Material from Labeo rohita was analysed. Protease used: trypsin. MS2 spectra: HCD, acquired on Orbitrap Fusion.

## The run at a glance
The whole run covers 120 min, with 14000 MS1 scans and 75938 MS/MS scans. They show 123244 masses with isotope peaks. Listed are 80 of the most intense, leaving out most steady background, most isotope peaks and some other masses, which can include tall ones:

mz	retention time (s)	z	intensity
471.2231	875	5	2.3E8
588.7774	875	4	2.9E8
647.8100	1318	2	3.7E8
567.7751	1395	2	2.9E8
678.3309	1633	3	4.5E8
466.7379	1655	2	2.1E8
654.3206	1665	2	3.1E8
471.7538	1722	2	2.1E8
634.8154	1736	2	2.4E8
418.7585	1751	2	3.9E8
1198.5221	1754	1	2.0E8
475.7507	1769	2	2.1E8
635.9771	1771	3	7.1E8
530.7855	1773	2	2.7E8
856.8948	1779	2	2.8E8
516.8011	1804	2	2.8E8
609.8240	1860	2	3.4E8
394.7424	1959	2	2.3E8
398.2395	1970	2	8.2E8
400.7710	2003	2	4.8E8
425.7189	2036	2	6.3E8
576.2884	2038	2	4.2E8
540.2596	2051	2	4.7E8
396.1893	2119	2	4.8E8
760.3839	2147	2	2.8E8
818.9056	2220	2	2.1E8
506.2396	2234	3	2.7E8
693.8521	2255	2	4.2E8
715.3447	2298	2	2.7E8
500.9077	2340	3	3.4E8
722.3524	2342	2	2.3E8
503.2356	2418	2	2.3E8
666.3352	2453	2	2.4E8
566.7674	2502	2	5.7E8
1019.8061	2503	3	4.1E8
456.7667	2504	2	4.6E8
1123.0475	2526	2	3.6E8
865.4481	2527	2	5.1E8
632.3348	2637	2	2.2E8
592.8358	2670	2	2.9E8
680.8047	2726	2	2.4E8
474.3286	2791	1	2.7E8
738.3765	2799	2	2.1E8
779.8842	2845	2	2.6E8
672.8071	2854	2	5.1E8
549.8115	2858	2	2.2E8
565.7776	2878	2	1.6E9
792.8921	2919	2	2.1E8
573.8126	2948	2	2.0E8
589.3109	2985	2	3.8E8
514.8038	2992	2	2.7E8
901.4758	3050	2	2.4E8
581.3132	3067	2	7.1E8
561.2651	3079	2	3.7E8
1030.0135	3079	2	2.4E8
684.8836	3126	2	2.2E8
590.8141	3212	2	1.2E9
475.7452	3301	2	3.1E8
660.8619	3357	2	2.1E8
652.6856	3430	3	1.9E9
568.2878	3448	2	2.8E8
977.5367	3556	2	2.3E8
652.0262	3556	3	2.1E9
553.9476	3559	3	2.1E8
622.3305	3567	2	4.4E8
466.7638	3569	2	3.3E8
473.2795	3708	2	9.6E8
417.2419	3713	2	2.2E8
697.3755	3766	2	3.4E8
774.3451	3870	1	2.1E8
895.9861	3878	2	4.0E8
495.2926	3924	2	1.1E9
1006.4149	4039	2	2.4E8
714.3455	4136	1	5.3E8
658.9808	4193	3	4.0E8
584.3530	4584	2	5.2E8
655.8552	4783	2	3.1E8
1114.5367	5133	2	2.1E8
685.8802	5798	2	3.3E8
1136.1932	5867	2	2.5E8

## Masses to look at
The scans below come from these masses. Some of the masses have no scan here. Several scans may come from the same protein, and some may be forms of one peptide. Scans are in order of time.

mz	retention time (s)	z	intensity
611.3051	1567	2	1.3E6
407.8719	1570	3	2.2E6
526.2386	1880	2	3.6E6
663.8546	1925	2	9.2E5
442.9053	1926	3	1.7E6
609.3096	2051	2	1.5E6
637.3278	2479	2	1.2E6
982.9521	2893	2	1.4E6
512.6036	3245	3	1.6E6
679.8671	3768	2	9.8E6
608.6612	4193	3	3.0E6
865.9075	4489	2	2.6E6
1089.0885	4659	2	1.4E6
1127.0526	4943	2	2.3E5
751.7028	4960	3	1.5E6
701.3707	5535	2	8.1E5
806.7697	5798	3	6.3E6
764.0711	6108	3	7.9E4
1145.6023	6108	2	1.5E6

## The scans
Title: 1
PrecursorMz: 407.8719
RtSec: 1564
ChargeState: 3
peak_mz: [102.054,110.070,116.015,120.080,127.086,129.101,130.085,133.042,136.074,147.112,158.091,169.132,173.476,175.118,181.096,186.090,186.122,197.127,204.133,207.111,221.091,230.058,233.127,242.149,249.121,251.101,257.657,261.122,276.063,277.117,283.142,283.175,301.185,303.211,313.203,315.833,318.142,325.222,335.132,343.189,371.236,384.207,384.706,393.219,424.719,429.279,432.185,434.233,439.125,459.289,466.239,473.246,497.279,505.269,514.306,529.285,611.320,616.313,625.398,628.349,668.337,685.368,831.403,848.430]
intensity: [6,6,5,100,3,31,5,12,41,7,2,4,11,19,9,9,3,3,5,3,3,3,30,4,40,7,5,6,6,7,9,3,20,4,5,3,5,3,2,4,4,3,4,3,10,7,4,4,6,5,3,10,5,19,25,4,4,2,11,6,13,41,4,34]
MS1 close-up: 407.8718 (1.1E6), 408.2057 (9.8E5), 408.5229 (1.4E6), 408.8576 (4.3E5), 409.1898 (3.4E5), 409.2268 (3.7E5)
Labelled peaks: 175.118 -> y1; 303.211 -> y2; 514.306 -> y4; 257.657 -> y4++; 628.349 -> y5; 685.368 -> y6; 343.189 -> y6++; 848.430 -> y7; 424.719 -> y7++; 473.246 -> y8++; 315.833 -> y8+++; 277.117 -> b2; 158.091 -> y1-NH3; 497.279 -> y4-NH3; 611.320 -> y5-NH3; 668.337 -> y6-NH3; 831.403 -> y7-NH3; 249.121 -> a2; 221.091 -> int. YG; 233.127 -> int. PY-CO; 261.122 -> int. PY; 318.142 -> int. PYG; 335.132 -> int. YGN; 432.185 -> int. PYGN; 102.054 -> immonium E; 120.080 -> immonium F; 136.074 -> immonium Y
Peptide call: FEPYGNPNKR
Chance of being right: 99%
Lower-ranked matches: nothing close
Looks chimeric with: C[+57.0215]DYC[+57.0215]PVKPGK (3+, m/z 408.52): 147.112 -> y1; 204.133 -> y2; 276.063 -> b2; 301.185 -> y3; 429.279 -> y4; 439.125 -> b3; 625.398 -> y6

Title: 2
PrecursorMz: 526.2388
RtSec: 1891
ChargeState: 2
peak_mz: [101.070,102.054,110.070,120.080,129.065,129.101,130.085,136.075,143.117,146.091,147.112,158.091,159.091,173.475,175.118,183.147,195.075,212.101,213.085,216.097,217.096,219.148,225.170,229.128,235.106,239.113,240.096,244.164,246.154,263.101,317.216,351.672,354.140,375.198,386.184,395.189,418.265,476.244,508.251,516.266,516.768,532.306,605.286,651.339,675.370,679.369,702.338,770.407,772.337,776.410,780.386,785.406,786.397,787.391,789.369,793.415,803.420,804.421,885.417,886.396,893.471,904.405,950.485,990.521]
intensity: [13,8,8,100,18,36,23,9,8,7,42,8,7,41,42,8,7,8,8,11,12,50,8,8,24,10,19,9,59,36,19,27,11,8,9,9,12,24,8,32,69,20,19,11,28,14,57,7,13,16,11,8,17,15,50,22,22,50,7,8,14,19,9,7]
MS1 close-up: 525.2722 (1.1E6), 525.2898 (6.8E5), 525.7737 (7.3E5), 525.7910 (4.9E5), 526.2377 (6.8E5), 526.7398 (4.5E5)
Labelled peaks: 175.118 -> y1; 375.198 -> y3; 476.244 -> y4; 605.286 -> y5; 702.338 -> y6; 351.672 -> y6++; 789.369 -> y7; 395.189 -> y7++; 904.405 -> y8; 263.101 -> b2; 158.091 -> y1-NH3; 772.337 -> y7-NH3; 386.184 -> y7-H2O++; 235.106 -> a2; 102.054 -> immonium E; 120.080 -> immonium F
Peptide call: FDSPETAER
Chance of being right: 98%
Lower-ranked matches: nothing close
Looks chimeric with: QQNFNTGIK (2+, m/z 525.27): 147.112 -> y1; 317.216 -> y3; 418.265 -> y4; 532.306 -> y5; 679.369 -> y6; 793.415 -> y7

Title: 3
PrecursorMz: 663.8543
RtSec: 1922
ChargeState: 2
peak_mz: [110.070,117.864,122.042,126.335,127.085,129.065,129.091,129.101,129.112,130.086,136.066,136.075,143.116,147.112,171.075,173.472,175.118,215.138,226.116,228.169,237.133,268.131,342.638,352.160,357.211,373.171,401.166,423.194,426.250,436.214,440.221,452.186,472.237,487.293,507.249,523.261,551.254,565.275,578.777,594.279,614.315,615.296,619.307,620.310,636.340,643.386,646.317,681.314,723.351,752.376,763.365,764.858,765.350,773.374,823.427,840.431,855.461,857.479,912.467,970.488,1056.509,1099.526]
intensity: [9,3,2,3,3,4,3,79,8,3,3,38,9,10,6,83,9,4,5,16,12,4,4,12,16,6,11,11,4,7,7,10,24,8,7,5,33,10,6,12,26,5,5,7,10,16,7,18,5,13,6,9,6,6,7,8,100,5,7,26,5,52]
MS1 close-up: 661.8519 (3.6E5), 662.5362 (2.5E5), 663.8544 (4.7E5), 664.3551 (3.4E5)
Labelled peaks: 175.118 -> y1; 487.293 -> y4; 643.386 -> y6; 855.461 -> y8; 970.488 -> y9; 1099.526 -> y10; 614.315 -> y11++; 228.169 -> b2; 357.211 -> b3; 472.237 -> b4; 373.171 -> int. KED; 129.112 -> immonium R
Peptide call: VKEDPDGVIAQR
Chance of being right: 99%
Lower-ranked matches: nothing close

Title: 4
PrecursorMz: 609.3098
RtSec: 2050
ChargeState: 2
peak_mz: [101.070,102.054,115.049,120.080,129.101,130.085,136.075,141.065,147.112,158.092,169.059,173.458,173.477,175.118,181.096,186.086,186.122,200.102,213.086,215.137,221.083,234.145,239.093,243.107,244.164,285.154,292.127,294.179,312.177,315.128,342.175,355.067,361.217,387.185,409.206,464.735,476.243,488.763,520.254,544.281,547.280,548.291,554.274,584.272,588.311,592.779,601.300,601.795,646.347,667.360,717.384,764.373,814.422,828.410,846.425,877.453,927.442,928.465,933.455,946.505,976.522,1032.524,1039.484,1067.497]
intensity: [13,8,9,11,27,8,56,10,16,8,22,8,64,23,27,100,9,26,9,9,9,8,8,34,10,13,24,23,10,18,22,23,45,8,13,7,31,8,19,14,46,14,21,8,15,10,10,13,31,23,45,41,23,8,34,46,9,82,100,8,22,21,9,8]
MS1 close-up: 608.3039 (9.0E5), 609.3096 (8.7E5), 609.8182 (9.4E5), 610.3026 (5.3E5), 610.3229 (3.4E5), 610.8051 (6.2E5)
Labelled peaks: 175.118 -> y1; 846.425 -> y8; 933.455 -> y9; 1032.524 -> y10; 186.086 -> b2; 285.154 -> b3; 828.410 -> y8-H2O; 169.059 -> b2-NH3; 158.092 -> a2; 387.185 -> int. ADSL
Peptide call: ANVSDAVADSLR
Chance of being right: 70%
Lower-ranked matches: something else (30%)
Looks chimeric with: YQNFLNQHR (2+, m/z 610.30): 292.127 -> b2; 312.177 -> y2; 554.274 -> y4; 667.360 -> y5; 814.422 -> y6; 928.465 -> y7

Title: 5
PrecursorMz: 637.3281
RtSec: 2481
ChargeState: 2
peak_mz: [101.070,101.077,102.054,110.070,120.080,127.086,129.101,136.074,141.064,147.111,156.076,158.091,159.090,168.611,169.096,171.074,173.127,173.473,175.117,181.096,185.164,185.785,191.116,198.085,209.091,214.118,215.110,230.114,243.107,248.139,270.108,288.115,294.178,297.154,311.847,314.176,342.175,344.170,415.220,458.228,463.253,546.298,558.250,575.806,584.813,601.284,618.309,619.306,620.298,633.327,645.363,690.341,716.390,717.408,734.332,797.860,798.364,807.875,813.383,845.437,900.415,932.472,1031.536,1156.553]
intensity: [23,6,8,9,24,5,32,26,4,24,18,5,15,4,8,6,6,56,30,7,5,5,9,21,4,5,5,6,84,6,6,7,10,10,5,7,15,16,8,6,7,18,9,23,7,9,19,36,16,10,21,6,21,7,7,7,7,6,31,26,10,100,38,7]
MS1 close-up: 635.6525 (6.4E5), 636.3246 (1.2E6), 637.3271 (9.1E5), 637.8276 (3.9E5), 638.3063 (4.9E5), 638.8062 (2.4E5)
Labelled peaks: 175.117 -> y1; 546.298 -> y5; 645.363 -> y6; 845.437 -> y8; 932.472 -> y9; 1031.536 -> y10; 243.107 -> b2; 342.175 -> b3; 558.250 -> b5; 158.091 -> y1-NH3; 458.228 -> y4-NH3; 101.070 -> a1; 215.110 -> a2; 314.176 -> a3; 270.108 -> int. SEA-H2O; 288.115 -> int. SEA; 102.054 -> immonium E
Peptide call: [+57.0215]-ANVSEAVANSVR
Chance of being right: 70%
Lower-ranked matches: something else (30%)

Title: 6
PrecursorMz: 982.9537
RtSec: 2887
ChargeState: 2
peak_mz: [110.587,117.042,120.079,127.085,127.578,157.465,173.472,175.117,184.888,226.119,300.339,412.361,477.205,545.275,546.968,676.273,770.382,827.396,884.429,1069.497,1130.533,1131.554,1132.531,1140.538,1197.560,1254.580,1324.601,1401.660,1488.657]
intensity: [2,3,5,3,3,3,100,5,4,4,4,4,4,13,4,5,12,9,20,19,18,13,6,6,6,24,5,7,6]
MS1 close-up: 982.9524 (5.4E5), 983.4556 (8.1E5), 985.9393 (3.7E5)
Labelled peaks: 175.117 -> y1; 545.275 -> y6; 770.382 -> y9; 827.396 -> y10; 884.429 -> y11; 1069.497 -> y13; 1140.538 -> y14; 1197.560 -> y15; 1254.580 -> y16; 477.205 -> b5; 226.119 -> int. PGA; 120.079 -> immonium F
Peptide call: GNFGTSFGGAGQGGPGAGGANAR
Chance of being right: 99%
Lower-ranked matches: nothing close

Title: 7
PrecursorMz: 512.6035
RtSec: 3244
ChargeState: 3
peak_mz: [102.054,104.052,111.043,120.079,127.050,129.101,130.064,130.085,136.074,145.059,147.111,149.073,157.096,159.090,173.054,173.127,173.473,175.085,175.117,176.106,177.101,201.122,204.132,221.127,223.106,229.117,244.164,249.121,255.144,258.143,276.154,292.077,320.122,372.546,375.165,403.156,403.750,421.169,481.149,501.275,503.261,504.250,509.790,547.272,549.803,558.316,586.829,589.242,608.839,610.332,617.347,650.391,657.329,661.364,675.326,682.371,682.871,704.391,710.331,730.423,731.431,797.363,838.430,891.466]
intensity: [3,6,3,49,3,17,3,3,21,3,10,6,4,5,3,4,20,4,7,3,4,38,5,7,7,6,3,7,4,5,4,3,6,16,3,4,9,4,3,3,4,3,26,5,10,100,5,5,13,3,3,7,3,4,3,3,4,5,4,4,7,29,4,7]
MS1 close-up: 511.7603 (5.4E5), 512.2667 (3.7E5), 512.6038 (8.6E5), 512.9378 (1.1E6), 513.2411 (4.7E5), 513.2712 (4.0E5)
Labelled peaks: 175.117 -> y1; 650.391 -> y6; 403.750 -> y7++; 509.790 -> y9++; 558.316 -> y10++; 608.839 -> y11++; 682.371 -> y12++; 173.054 -> b2; 320.122 -> b3; 421.169 -> b4; 255.144 -> y2-NH3; 501.275 -> y9-NH3++; 549.803 -> y10-NH3++; 403.156 -> b4-H2O; 145.059 -> a2; 221.127 -> int. FT-CO; 249.121 -> int. FT; 120.079 -> immonium F; 682.871 -> y12++ isotope
Peptide call: GDFTPPDRPPALPR
Chance of being right: 99%
Lower-ranked matches: nothing close

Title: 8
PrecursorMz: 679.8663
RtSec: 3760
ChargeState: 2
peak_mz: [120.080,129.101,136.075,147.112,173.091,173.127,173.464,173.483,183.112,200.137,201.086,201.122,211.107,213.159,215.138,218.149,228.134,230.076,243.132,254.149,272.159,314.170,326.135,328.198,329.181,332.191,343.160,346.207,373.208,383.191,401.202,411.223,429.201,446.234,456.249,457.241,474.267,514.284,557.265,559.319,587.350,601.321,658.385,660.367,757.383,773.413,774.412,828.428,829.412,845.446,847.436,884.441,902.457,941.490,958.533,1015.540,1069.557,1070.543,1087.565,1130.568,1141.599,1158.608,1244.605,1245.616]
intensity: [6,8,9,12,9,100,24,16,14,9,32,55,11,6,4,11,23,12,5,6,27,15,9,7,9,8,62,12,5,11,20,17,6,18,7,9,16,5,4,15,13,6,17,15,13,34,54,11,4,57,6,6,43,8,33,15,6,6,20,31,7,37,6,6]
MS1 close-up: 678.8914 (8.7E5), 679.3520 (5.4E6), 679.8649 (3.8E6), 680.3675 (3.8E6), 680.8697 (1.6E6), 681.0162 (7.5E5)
Labelled peaks: 147.112 -> y1; 218.149 -> y2; 332.191 -> y3; 446.234 -> y4; 559.319 -> y5; 660.367 -> y6; 774.412 -> y7; 845.446 -> y8; 958.533 -> y9; 1087.565 -> y10; 1158.608 -> y11; 201.122 -> b2; 272.159 -> b3; 401.202 -> b4; 514.284 -> b5; 129.101 -> y1-H2O; 200.137 -> y2-H2O; 429.201 -> y4-NH3; 757.383 -> y7-NH3; 828.428 -> y8-NH3; 941.490 -> y9-NH3; 1069.557 -> y10-H2O; 1070.543 -> y10-NH3; 183.112 -> b2-H2O; 254.149 -> b3-H2O; 383.191 -> b4-H2O; 173.127 -> a2; 373.208 -> a4; 173.091 -> int. AE-CO; 201.086 -> int. AE; 215.138 -> int. TL; 243.132 -> int. EL; 314.170 -> int. IAE; 329.181 -> int. NTL
Peptide call: SIAELANTLNNAK
Chance of being right: 99%
Lower-ranked matches: nothing close
Looks chimeric with: LNDLEDALQQAK (2+, m/z 679.35): 228.134 -> b2; 343.160 -> b3; 346.207 -> y3; 474.267 -> y4; 587.350 -> y5; 658.385 -> y6; 773.413 -> y7; 902.457 -> y8; 1015.540 -> y9; 1130.568 -> y10; 1244.605 -> y11

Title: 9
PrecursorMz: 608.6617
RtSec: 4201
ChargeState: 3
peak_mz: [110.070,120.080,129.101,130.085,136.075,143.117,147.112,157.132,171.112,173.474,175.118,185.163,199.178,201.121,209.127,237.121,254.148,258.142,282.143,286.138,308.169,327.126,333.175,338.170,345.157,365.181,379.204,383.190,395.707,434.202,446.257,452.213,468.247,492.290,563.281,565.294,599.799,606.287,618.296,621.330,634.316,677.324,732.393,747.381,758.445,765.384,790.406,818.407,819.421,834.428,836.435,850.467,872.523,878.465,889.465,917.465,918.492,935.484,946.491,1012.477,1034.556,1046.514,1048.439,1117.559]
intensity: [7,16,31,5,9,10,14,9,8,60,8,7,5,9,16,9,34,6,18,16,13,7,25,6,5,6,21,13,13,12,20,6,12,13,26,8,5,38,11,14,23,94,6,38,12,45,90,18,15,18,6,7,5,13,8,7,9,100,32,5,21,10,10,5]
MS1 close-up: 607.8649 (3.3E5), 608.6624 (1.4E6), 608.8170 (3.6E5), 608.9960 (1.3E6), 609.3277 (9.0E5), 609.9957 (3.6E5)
Labelled peaks: 147.112 -> y1; 333.175 -> y3; 446.257 -> y4; 606.287 -> y5; 677.324 -> y6; 790.406 -> y7; 395.707 -> y7++; 946.491 -> y9; 171.112 -> b2; 308.169 -> b3; 379.204 -> b4; 492.290 -> b5; 621.330 -> b6; 765.384 -> b8; 878.465 -> b9; 935.484 -> b10; 468.247 -> b10++; 1034.556 -> b11; 129.101 -> y1-H2O; 130.085 -> y1-NH3; 258.142 -> y2-H2O; 143.117 -> a2; 850.467 -> a9; 345.157 -> int. IAC[+57.0215]; 110.070 -> immonium H
Peptide call: VAHALESGLGVIAC[+57.0215]IGEK
Chance of being right: 99%
Lower-ranked matches: nothing close

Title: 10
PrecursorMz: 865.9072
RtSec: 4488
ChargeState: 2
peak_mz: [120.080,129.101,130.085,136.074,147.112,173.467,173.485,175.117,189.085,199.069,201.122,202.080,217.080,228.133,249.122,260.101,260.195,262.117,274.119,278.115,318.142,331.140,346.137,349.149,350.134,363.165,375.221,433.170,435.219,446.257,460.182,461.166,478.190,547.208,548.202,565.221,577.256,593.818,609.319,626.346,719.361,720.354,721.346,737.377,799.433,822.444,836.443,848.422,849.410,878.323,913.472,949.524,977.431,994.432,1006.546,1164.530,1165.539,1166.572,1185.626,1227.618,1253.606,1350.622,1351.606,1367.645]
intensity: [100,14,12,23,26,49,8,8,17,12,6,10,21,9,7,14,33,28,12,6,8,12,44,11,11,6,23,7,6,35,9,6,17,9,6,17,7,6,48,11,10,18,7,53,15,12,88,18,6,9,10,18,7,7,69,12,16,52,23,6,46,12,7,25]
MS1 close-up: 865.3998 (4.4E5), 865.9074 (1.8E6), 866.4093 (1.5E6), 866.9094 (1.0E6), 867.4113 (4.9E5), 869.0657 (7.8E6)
Labelled peaks: 147.112 -> y1; 260.195 -> y2; 375.221 -> y3; 446.257 -> y4; 609.319 -> y5; 737.377 -> y6; 836.443 -> y7; 949.524 -> y8; 1006.546 -> y9; 1166.572 -> y10; 1253.606 -> y11; 1367.645 -> y12; 217.080 -> b2; 478.190 -> b4; 565.221 -> b5; 129.101 -> y1-H2O; 130.085 -> y1-NH3; 719.361 -> y6-H2O; 720.354 -> y6-NH3; 1350.622 -> y12-NH3; 199.069 -> b2-H2O; 346.137 -> b3-H2O; 460.182 -> b4-H2O; 461.166 -> b4-NH3; 547.208 -> b5-H2O; 878.323 -> b8-NH3; 189.085 -> a2; 202.080 -> int. NS; 228.133 -> int. VQ; 249.122 -> int. TF; 262.117 -> int. FN; 331.140 -> int. C[+57.0215]GI; 349.149 -> int. FNS; 350.134 -> int. YAD; 363.165 -> int. TFN; 120.080 -> immonium F; 136.074 -> immonium Y
Peptide call: DTFNSC[+57.0215]GIVQYADIK
Chance of being right: 99%
Lower-ranked matches: nothing close

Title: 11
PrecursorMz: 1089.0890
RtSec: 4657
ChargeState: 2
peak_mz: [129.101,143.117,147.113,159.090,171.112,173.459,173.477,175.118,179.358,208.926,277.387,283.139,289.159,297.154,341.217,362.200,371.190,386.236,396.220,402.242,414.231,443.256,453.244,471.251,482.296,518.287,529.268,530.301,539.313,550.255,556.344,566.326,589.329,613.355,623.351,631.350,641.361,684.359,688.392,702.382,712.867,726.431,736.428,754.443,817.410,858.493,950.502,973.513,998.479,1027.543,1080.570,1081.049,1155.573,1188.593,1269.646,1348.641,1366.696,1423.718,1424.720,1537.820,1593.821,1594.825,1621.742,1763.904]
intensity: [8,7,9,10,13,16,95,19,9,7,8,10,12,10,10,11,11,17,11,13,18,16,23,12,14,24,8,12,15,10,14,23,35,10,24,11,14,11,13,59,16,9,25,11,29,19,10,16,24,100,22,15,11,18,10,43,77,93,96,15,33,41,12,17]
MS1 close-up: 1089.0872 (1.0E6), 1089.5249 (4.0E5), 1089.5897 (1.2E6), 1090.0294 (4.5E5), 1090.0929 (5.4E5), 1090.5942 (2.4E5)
Labelled peaks: 175.118 -> y1; 289.159 -> y2; 402.242 -> y3; 530.301 -> y4; 631.350 -> y5; 702.382 -> y6; 817.410 -> y7; 1027.543 -> y9; 1269.646 -> y12; 1366.696 -> y13; 1423.718 -> y14; 1593.821 -> y16; 171.112 -> b2; 414.231 -> b5; 471.251 -> b6; 641.361 -> b8; 754.443 -> b9; 297.154 -> b4-H2O; 396.220 -> b5-H2O; 453.244 -> b6-H2O; 566.326 -> b7-H2O; 623.351 -> b8-H2O; 736.428 -> b9-H2O; 143.117 -> a2; 386.236 -> a5; 443.256 -> a6; 1080.570 -> precursor-NH3++; 283.139 -> int. GQP; 341.217 -> int. GLGL; 1424.720 -> y14 isotope; 1594.825 -> y16 isotope
Peptide call: GLSGVGLGLGPGGQPIDATQLNR
Chance of being right: 99%
Lower-ranked matches: nothing close

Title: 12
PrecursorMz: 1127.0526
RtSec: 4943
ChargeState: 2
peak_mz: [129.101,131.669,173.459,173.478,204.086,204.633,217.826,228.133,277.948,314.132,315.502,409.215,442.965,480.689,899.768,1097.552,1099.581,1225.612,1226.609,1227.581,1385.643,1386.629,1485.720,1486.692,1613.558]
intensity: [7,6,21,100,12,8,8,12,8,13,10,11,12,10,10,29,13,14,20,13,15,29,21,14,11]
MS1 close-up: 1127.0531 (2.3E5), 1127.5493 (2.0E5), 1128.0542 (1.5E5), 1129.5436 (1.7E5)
Labelled peaks: 409.215 -> y3; 1097.552 -> y9; 1225.612 -> y11; 1385.643 -> y12; 228.133 -> b2; 1226.609 -> y11 isotope
Peptide call: LNPDTEVVC[+57.0215]GAPSIYLDYAR
Chance of being right: 90%
Lower-ranked matches: nothing close

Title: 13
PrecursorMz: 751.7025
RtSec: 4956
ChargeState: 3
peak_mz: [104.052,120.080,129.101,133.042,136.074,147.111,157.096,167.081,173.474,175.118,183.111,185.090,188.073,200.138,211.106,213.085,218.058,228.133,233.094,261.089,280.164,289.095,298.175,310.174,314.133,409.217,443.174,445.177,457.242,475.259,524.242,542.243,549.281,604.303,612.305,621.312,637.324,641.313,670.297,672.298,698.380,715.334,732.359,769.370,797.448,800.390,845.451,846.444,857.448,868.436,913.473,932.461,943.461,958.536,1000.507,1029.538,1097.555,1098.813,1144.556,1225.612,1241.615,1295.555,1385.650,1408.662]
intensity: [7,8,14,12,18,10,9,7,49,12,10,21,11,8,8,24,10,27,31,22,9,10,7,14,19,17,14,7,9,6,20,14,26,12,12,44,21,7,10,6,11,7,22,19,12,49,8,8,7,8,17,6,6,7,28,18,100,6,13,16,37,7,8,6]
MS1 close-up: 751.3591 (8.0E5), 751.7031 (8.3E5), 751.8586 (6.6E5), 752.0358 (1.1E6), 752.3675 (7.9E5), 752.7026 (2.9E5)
Same neutral mass as scan 12, at another charge and at about the same time. Recurring here: scan 12's b2, y3, y9, y11 and y12.
Labelled peaks: 175.118 -> y1; 409.217 -> y3; 524.242 -> y4; 637.324 -> y5; 800.390 -> y6; 913.473 -> y7; 457.242 -> y7++; 1000.507 -> y8; 1097.555 -> y9; 549.281 -> y9++; 1225.612 -> y11; 1385.650 -> y12; 228.133 -> b2; 670.297 -> b6; 769.370 -> b7; 868.436 -> b8; 604.303 -> y11-H2O++; 211.106 -> b2-NH3; 200.138 -> a2; 157.096 -> int. PS-CO; 167.081 -> int. PS-H2O; 185.090 -> int. PS; 213.085 -> int. PD; 218.058 -> int. C[+57.0215]G; 280.164 -> int. PSI-H2O; 289.095 -> int. C[+57.0215]GA; 298.175 -> int. PSI; 314.133 -> int. PDT; 443.174 -> int. PDTE; 542.243 -> int. PDTEV; 641.313 -> int. PDTEVV; 133.042 -> immonium C(cam); 136.074 -> immonium Y
Peptide call: LNPDTEVVC[+57.0215]GAPSIYLDYAR
Chance of being right: 99%
Lower-ranked matches: nothing close

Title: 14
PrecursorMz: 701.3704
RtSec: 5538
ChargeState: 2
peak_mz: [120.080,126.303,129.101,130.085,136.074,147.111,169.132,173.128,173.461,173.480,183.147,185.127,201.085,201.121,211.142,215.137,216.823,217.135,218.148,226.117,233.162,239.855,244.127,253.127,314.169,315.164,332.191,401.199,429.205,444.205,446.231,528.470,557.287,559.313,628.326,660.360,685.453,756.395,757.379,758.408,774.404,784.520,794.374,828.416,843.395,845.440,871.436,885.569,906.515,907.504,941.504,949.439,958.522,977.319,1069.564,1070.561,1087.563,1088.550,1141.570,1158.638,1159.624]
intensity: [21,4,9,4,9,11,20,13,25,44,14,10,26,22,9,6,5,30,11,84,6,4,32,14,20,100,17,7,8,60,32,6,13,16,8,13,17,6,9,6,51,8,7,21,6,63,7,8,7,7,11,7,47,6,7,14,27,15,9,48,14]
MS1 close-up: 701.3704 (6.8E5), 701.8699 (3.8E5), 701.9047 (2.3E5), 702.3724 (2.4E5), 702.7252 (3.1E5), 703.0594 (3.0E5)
Against scan 8, this peptide measures about 43.01 Da heavier. Recurring here: scan 8's y3, y4, y5, y6, y7, y8, y9 and y10. Moved by the same mass: that scan's b2 to 244.127, b3 to 315.164, b4 to 444.205, b5 to 557.287.
Labelled peaks: 147.111 -> y1; 218.148 -> y2; 332.191 -> y3; 446.231 -> y4; 559.313 -> y5; 660.360 -> y6; 774.404 -> y7; 845.440 -> y8; 958.522 -> y9; 1087.563 -> y10; 244.127 -> b2; 315.164 -> b3; 444.205 -> b4; 557.287 -> b5; 628.326 -> b6; 129.101 -> y1-H2O; 130.085 -> y1-NH3; 201.121 -> y2-NH3; 429.205 -> y4-NH3; 756.395 -> y7-H2O; 757.379 -> y7-NH3; 828.416 -> y8-NH3; 941.504 -> y9-NH3; 1069.564 -> y10-H2O; 1141.570 -> y11-NH3; 226.117 -> b2-H2O; 185.127 -> int. IA; 201.085 -> int. AE; 215.137 -> int. TL; 314.169 -> int. IAE
Peptide call: [+43.0058]-SIAELANTLNNAK
Chance of being right: 90%
Lower-ranked matches: nothing close

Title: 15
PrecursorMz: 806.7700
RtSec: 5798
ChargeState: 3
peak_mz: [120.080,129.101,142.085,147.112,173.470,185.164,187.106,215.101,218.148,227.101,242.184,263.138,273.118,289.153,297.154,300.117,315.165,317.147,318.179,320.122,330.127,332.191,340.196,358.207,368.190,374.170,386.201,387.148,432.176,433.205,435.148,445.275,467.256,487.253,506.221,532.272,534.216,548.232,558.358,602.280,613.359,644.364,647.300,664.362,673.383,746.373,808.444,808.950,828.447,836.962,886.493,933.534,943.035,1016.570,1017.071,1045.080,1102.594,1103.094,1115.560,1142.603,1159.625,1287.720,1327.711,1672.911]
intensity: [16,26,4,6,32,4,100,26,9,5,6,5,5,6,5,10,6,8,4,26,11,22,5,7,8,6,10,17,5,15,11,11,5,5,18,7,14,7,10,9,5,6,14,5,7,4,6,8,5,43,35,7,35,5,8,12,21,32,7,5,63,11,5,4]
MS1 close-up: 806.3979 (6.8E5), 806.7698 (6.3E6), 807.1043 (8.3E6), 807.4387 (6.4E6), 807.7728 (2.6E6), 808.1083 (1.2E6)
Labelled peaks: 147.112 -> y1; 218.148 -> y2; 332.191 -> y3; 445.275 -> y4; 558.358 -> y5; 673.383 -> y6; 933.534 -> y8; 1159.625 -> y10; 1287.720 -> y11; 644.364 -> y11++; 808.444 -> y15++; 1672.911 -> y16; 836.962 -> y16++; 886.493 -> y17++; 943.035 -> y18++; 1016.570 -> y19++; 1045.080 -> y20++; 1102.594 -> y21++; 215.101 -> b2; 330.127 -> b3; 387.148 -> b4; 534.216 -> b5; 647.300 -> b6; 746.373 -> b7; 129.101 -> y1-H2O; 315.165 -> y3-NH3; 1142.603 -> y10-NH3; 828.447 -> y16-NH3++; 187.106 -> a2; 506.221 -> a5; 227.101 -> int. PE; 242.184 -> int. LK; 273.118 -> int. GGAS; 318.179 -> int. GFL; 320.122 -> int. DGF; 374.170 -> int. PEF; 433.205 -> int. DGFL; 487.253 -> int. PEFI; 602.280 -> int. PEFID; 120.080 -> immonium F; 808.950 -> y15++ isotope; 1017.071 -> y19++ isotope; 1103.094 -> y21++ isotope
Peptide call: DVDGFLVGGASLKPEFIDIINAK
Chance of being right: 99%
Lower-ranked matches: nothing close

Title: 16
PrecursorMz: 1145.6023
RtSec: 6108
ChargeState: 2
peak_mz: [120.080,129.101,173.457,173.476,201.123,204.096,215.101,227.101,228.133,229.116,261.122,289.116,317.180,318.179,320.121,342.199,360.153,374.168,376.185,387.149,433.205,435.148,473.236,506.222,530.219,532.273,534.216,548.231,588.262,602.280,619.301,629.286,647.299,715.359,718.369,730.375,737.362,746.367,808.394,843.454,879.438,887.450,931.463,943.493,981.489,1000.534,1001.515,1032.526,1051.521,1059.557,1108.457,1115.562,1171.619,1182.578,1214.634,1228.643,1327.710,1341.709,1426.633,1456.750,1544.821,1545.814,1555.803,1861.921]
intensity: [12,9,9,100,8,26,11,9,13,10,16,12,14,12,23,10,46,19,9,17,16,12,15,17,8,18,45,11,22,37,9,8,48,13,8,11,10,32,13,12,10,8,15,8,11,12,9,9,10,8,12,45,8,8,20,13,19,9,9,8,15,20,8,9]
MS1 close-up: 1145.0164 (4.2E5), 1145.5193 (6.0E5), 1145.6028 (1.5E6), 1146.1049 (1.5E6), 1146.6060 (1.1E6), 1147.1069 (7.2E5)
Compared with scan 15, the neutral mass is about 128.10 Da lighter. Shared peaks include scan 15's b2, b4, b5, b6 and b7. Moved by the same mass: scan 15's y3 to 204.096 (y2 here), y4 to 317.180 (y3 here), y16 to 1544.821 (y15 here).
Labelled peaks: 204.096 -> y2; 317.180 -> y3; 1544.821 -> y15; 215.101 -> b2; 387.149 -> b4; 534.216 -> b5; 647.299 -> b6; 746.367 -> b7; 629.286 -> b6-H2O; 808.394 -> b16-NH3++; 506.222 -> a5; 619.301 -> a6; 718.369 -> a7; 318.179 -> int. GFL; 320.121 -> int. DGF; 342.199 -> int. IDI; 374.168 -> int. PEF; 376.185 -> int. FID; 433.205 -> int. DGFL; 602.280 -> int. PEFID; 715.359 -> int. PEFIDI; 120.080 -> immonium F; 1545.814 -> y15 isotope
Peptide call: DVDGFLVGGASLKPEFIDIINA
Chance of being right: 90%
Lower-ranked matches: nothing close

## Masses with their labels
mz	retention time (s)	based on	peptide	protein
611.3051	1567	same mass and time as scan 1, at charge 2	FEPYGNPNKR	Heterogeneous nuclear ribonucleoprotein M (A0ABQ8LJ23)
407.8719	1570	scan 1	FEPYGNPNKR	Heterogeneous nuclear ribonucleoprotein M (A0ABQ8LJ23)
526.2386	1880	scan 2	FDSPETAER	Heterogeneous nuclear ribonucleoprotein M (A0ABQ8LJ23)
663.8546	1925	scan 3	VKEDPDGVIAQR	Heterogeneous nuclear ribonucleoprotein M (A0ABQ8LJ23)
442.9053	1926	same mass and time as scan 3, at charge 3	VKEDPDGVIAQR	Heterogeneous nuclear ribonucleoprotein M (A0ABQ8LJ23)
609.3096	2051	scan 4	ANVSDAVADSLR (uncertain)	a variant or close relative of Triosephosphate isomerase (A0A498N8T4), if the peptide is right
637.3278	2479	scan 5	[+57.0215]-ANVSEAVANSVR (uncertain)	Triosephosphate isomerase (A0A498N8T4), if the peptide is right
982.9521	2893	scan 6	GNFGTSFGGAGQGGPGAGGANAR	Heterogeneous nuclear ribonucleoprotein M (A0ABQ8LJ23)
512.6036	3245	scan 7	GDFTPPDRPPALPR	Heterogeneous nuclear ribonucleoprotein M (A0ABQ8LJ23)
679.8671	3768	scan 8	SIAELANTLNNAK	Triosephosphate isomerase (A0A498N8T4)
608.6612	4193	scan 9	VAHALESGLGVIAC[+57.0215]IGEK	Triosephosphate isomerase (A0A498N8T4)
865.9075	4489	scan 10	DTFNSC[+57.0215]GIVQYADIK	Heterogeneous nuclear ribonucleoprotein M (A0ABQ8LJ23)
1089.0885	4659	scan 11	GLSGVGLGLGPGGQPIDATQLNR	Heterogeneous nuclear ribonucleoprotein M (A0ABQ8LJ23)
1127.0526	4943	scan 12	LNPDTEVVC[+57.0215]GAPSIYLDYAR	Triosephosphate isomerase (A0A498N8T4)
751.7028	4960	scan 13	LNPDTEVVC[+57.0215]GAPSIYLDYAR	Triosephosphate isomerase (A0A498N8T4)
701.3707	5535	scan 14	[+43.0058]-SIAELANTLNNAK	Triosephosphate isomerase (A0A498N8T4)
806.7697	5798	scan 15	DVDGFLVGGASLKPEFIDIINAK	Triosephosphate isomerase (A0A498N8T4)
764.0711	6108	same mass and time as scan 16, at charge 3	DVDGFLVGGASLKPEFIDIINA	Triosephosphate isomerase (A0A498N8T4)
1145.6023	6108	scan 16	DVDGFLVGGASLKPEFIDIINA	Triosephosphate isomerase (A0A498N8T4)

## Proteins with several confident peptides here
- Scans 1, 2, 3, 6, 7, 10 and 11: 7 peptides of Heterogeneous nuclear ribonucleoprotein M (H4Q32_000400, A0ABQ8LJ23). These scans cover residues 41-50, 137-148, 303-339, 585-607, 628-642 and 656-664 of its 687 residues.
- Scans 8, 9, 12, 13, 14, 15 and 16: 5 peptides of Triosephosphate isomerase (ROHU_019468, A0A498N8T4). These scans cover residues 20-52, 113-130 and 225-247 of its 248 residues. Scans 4 and 5 may belong here too.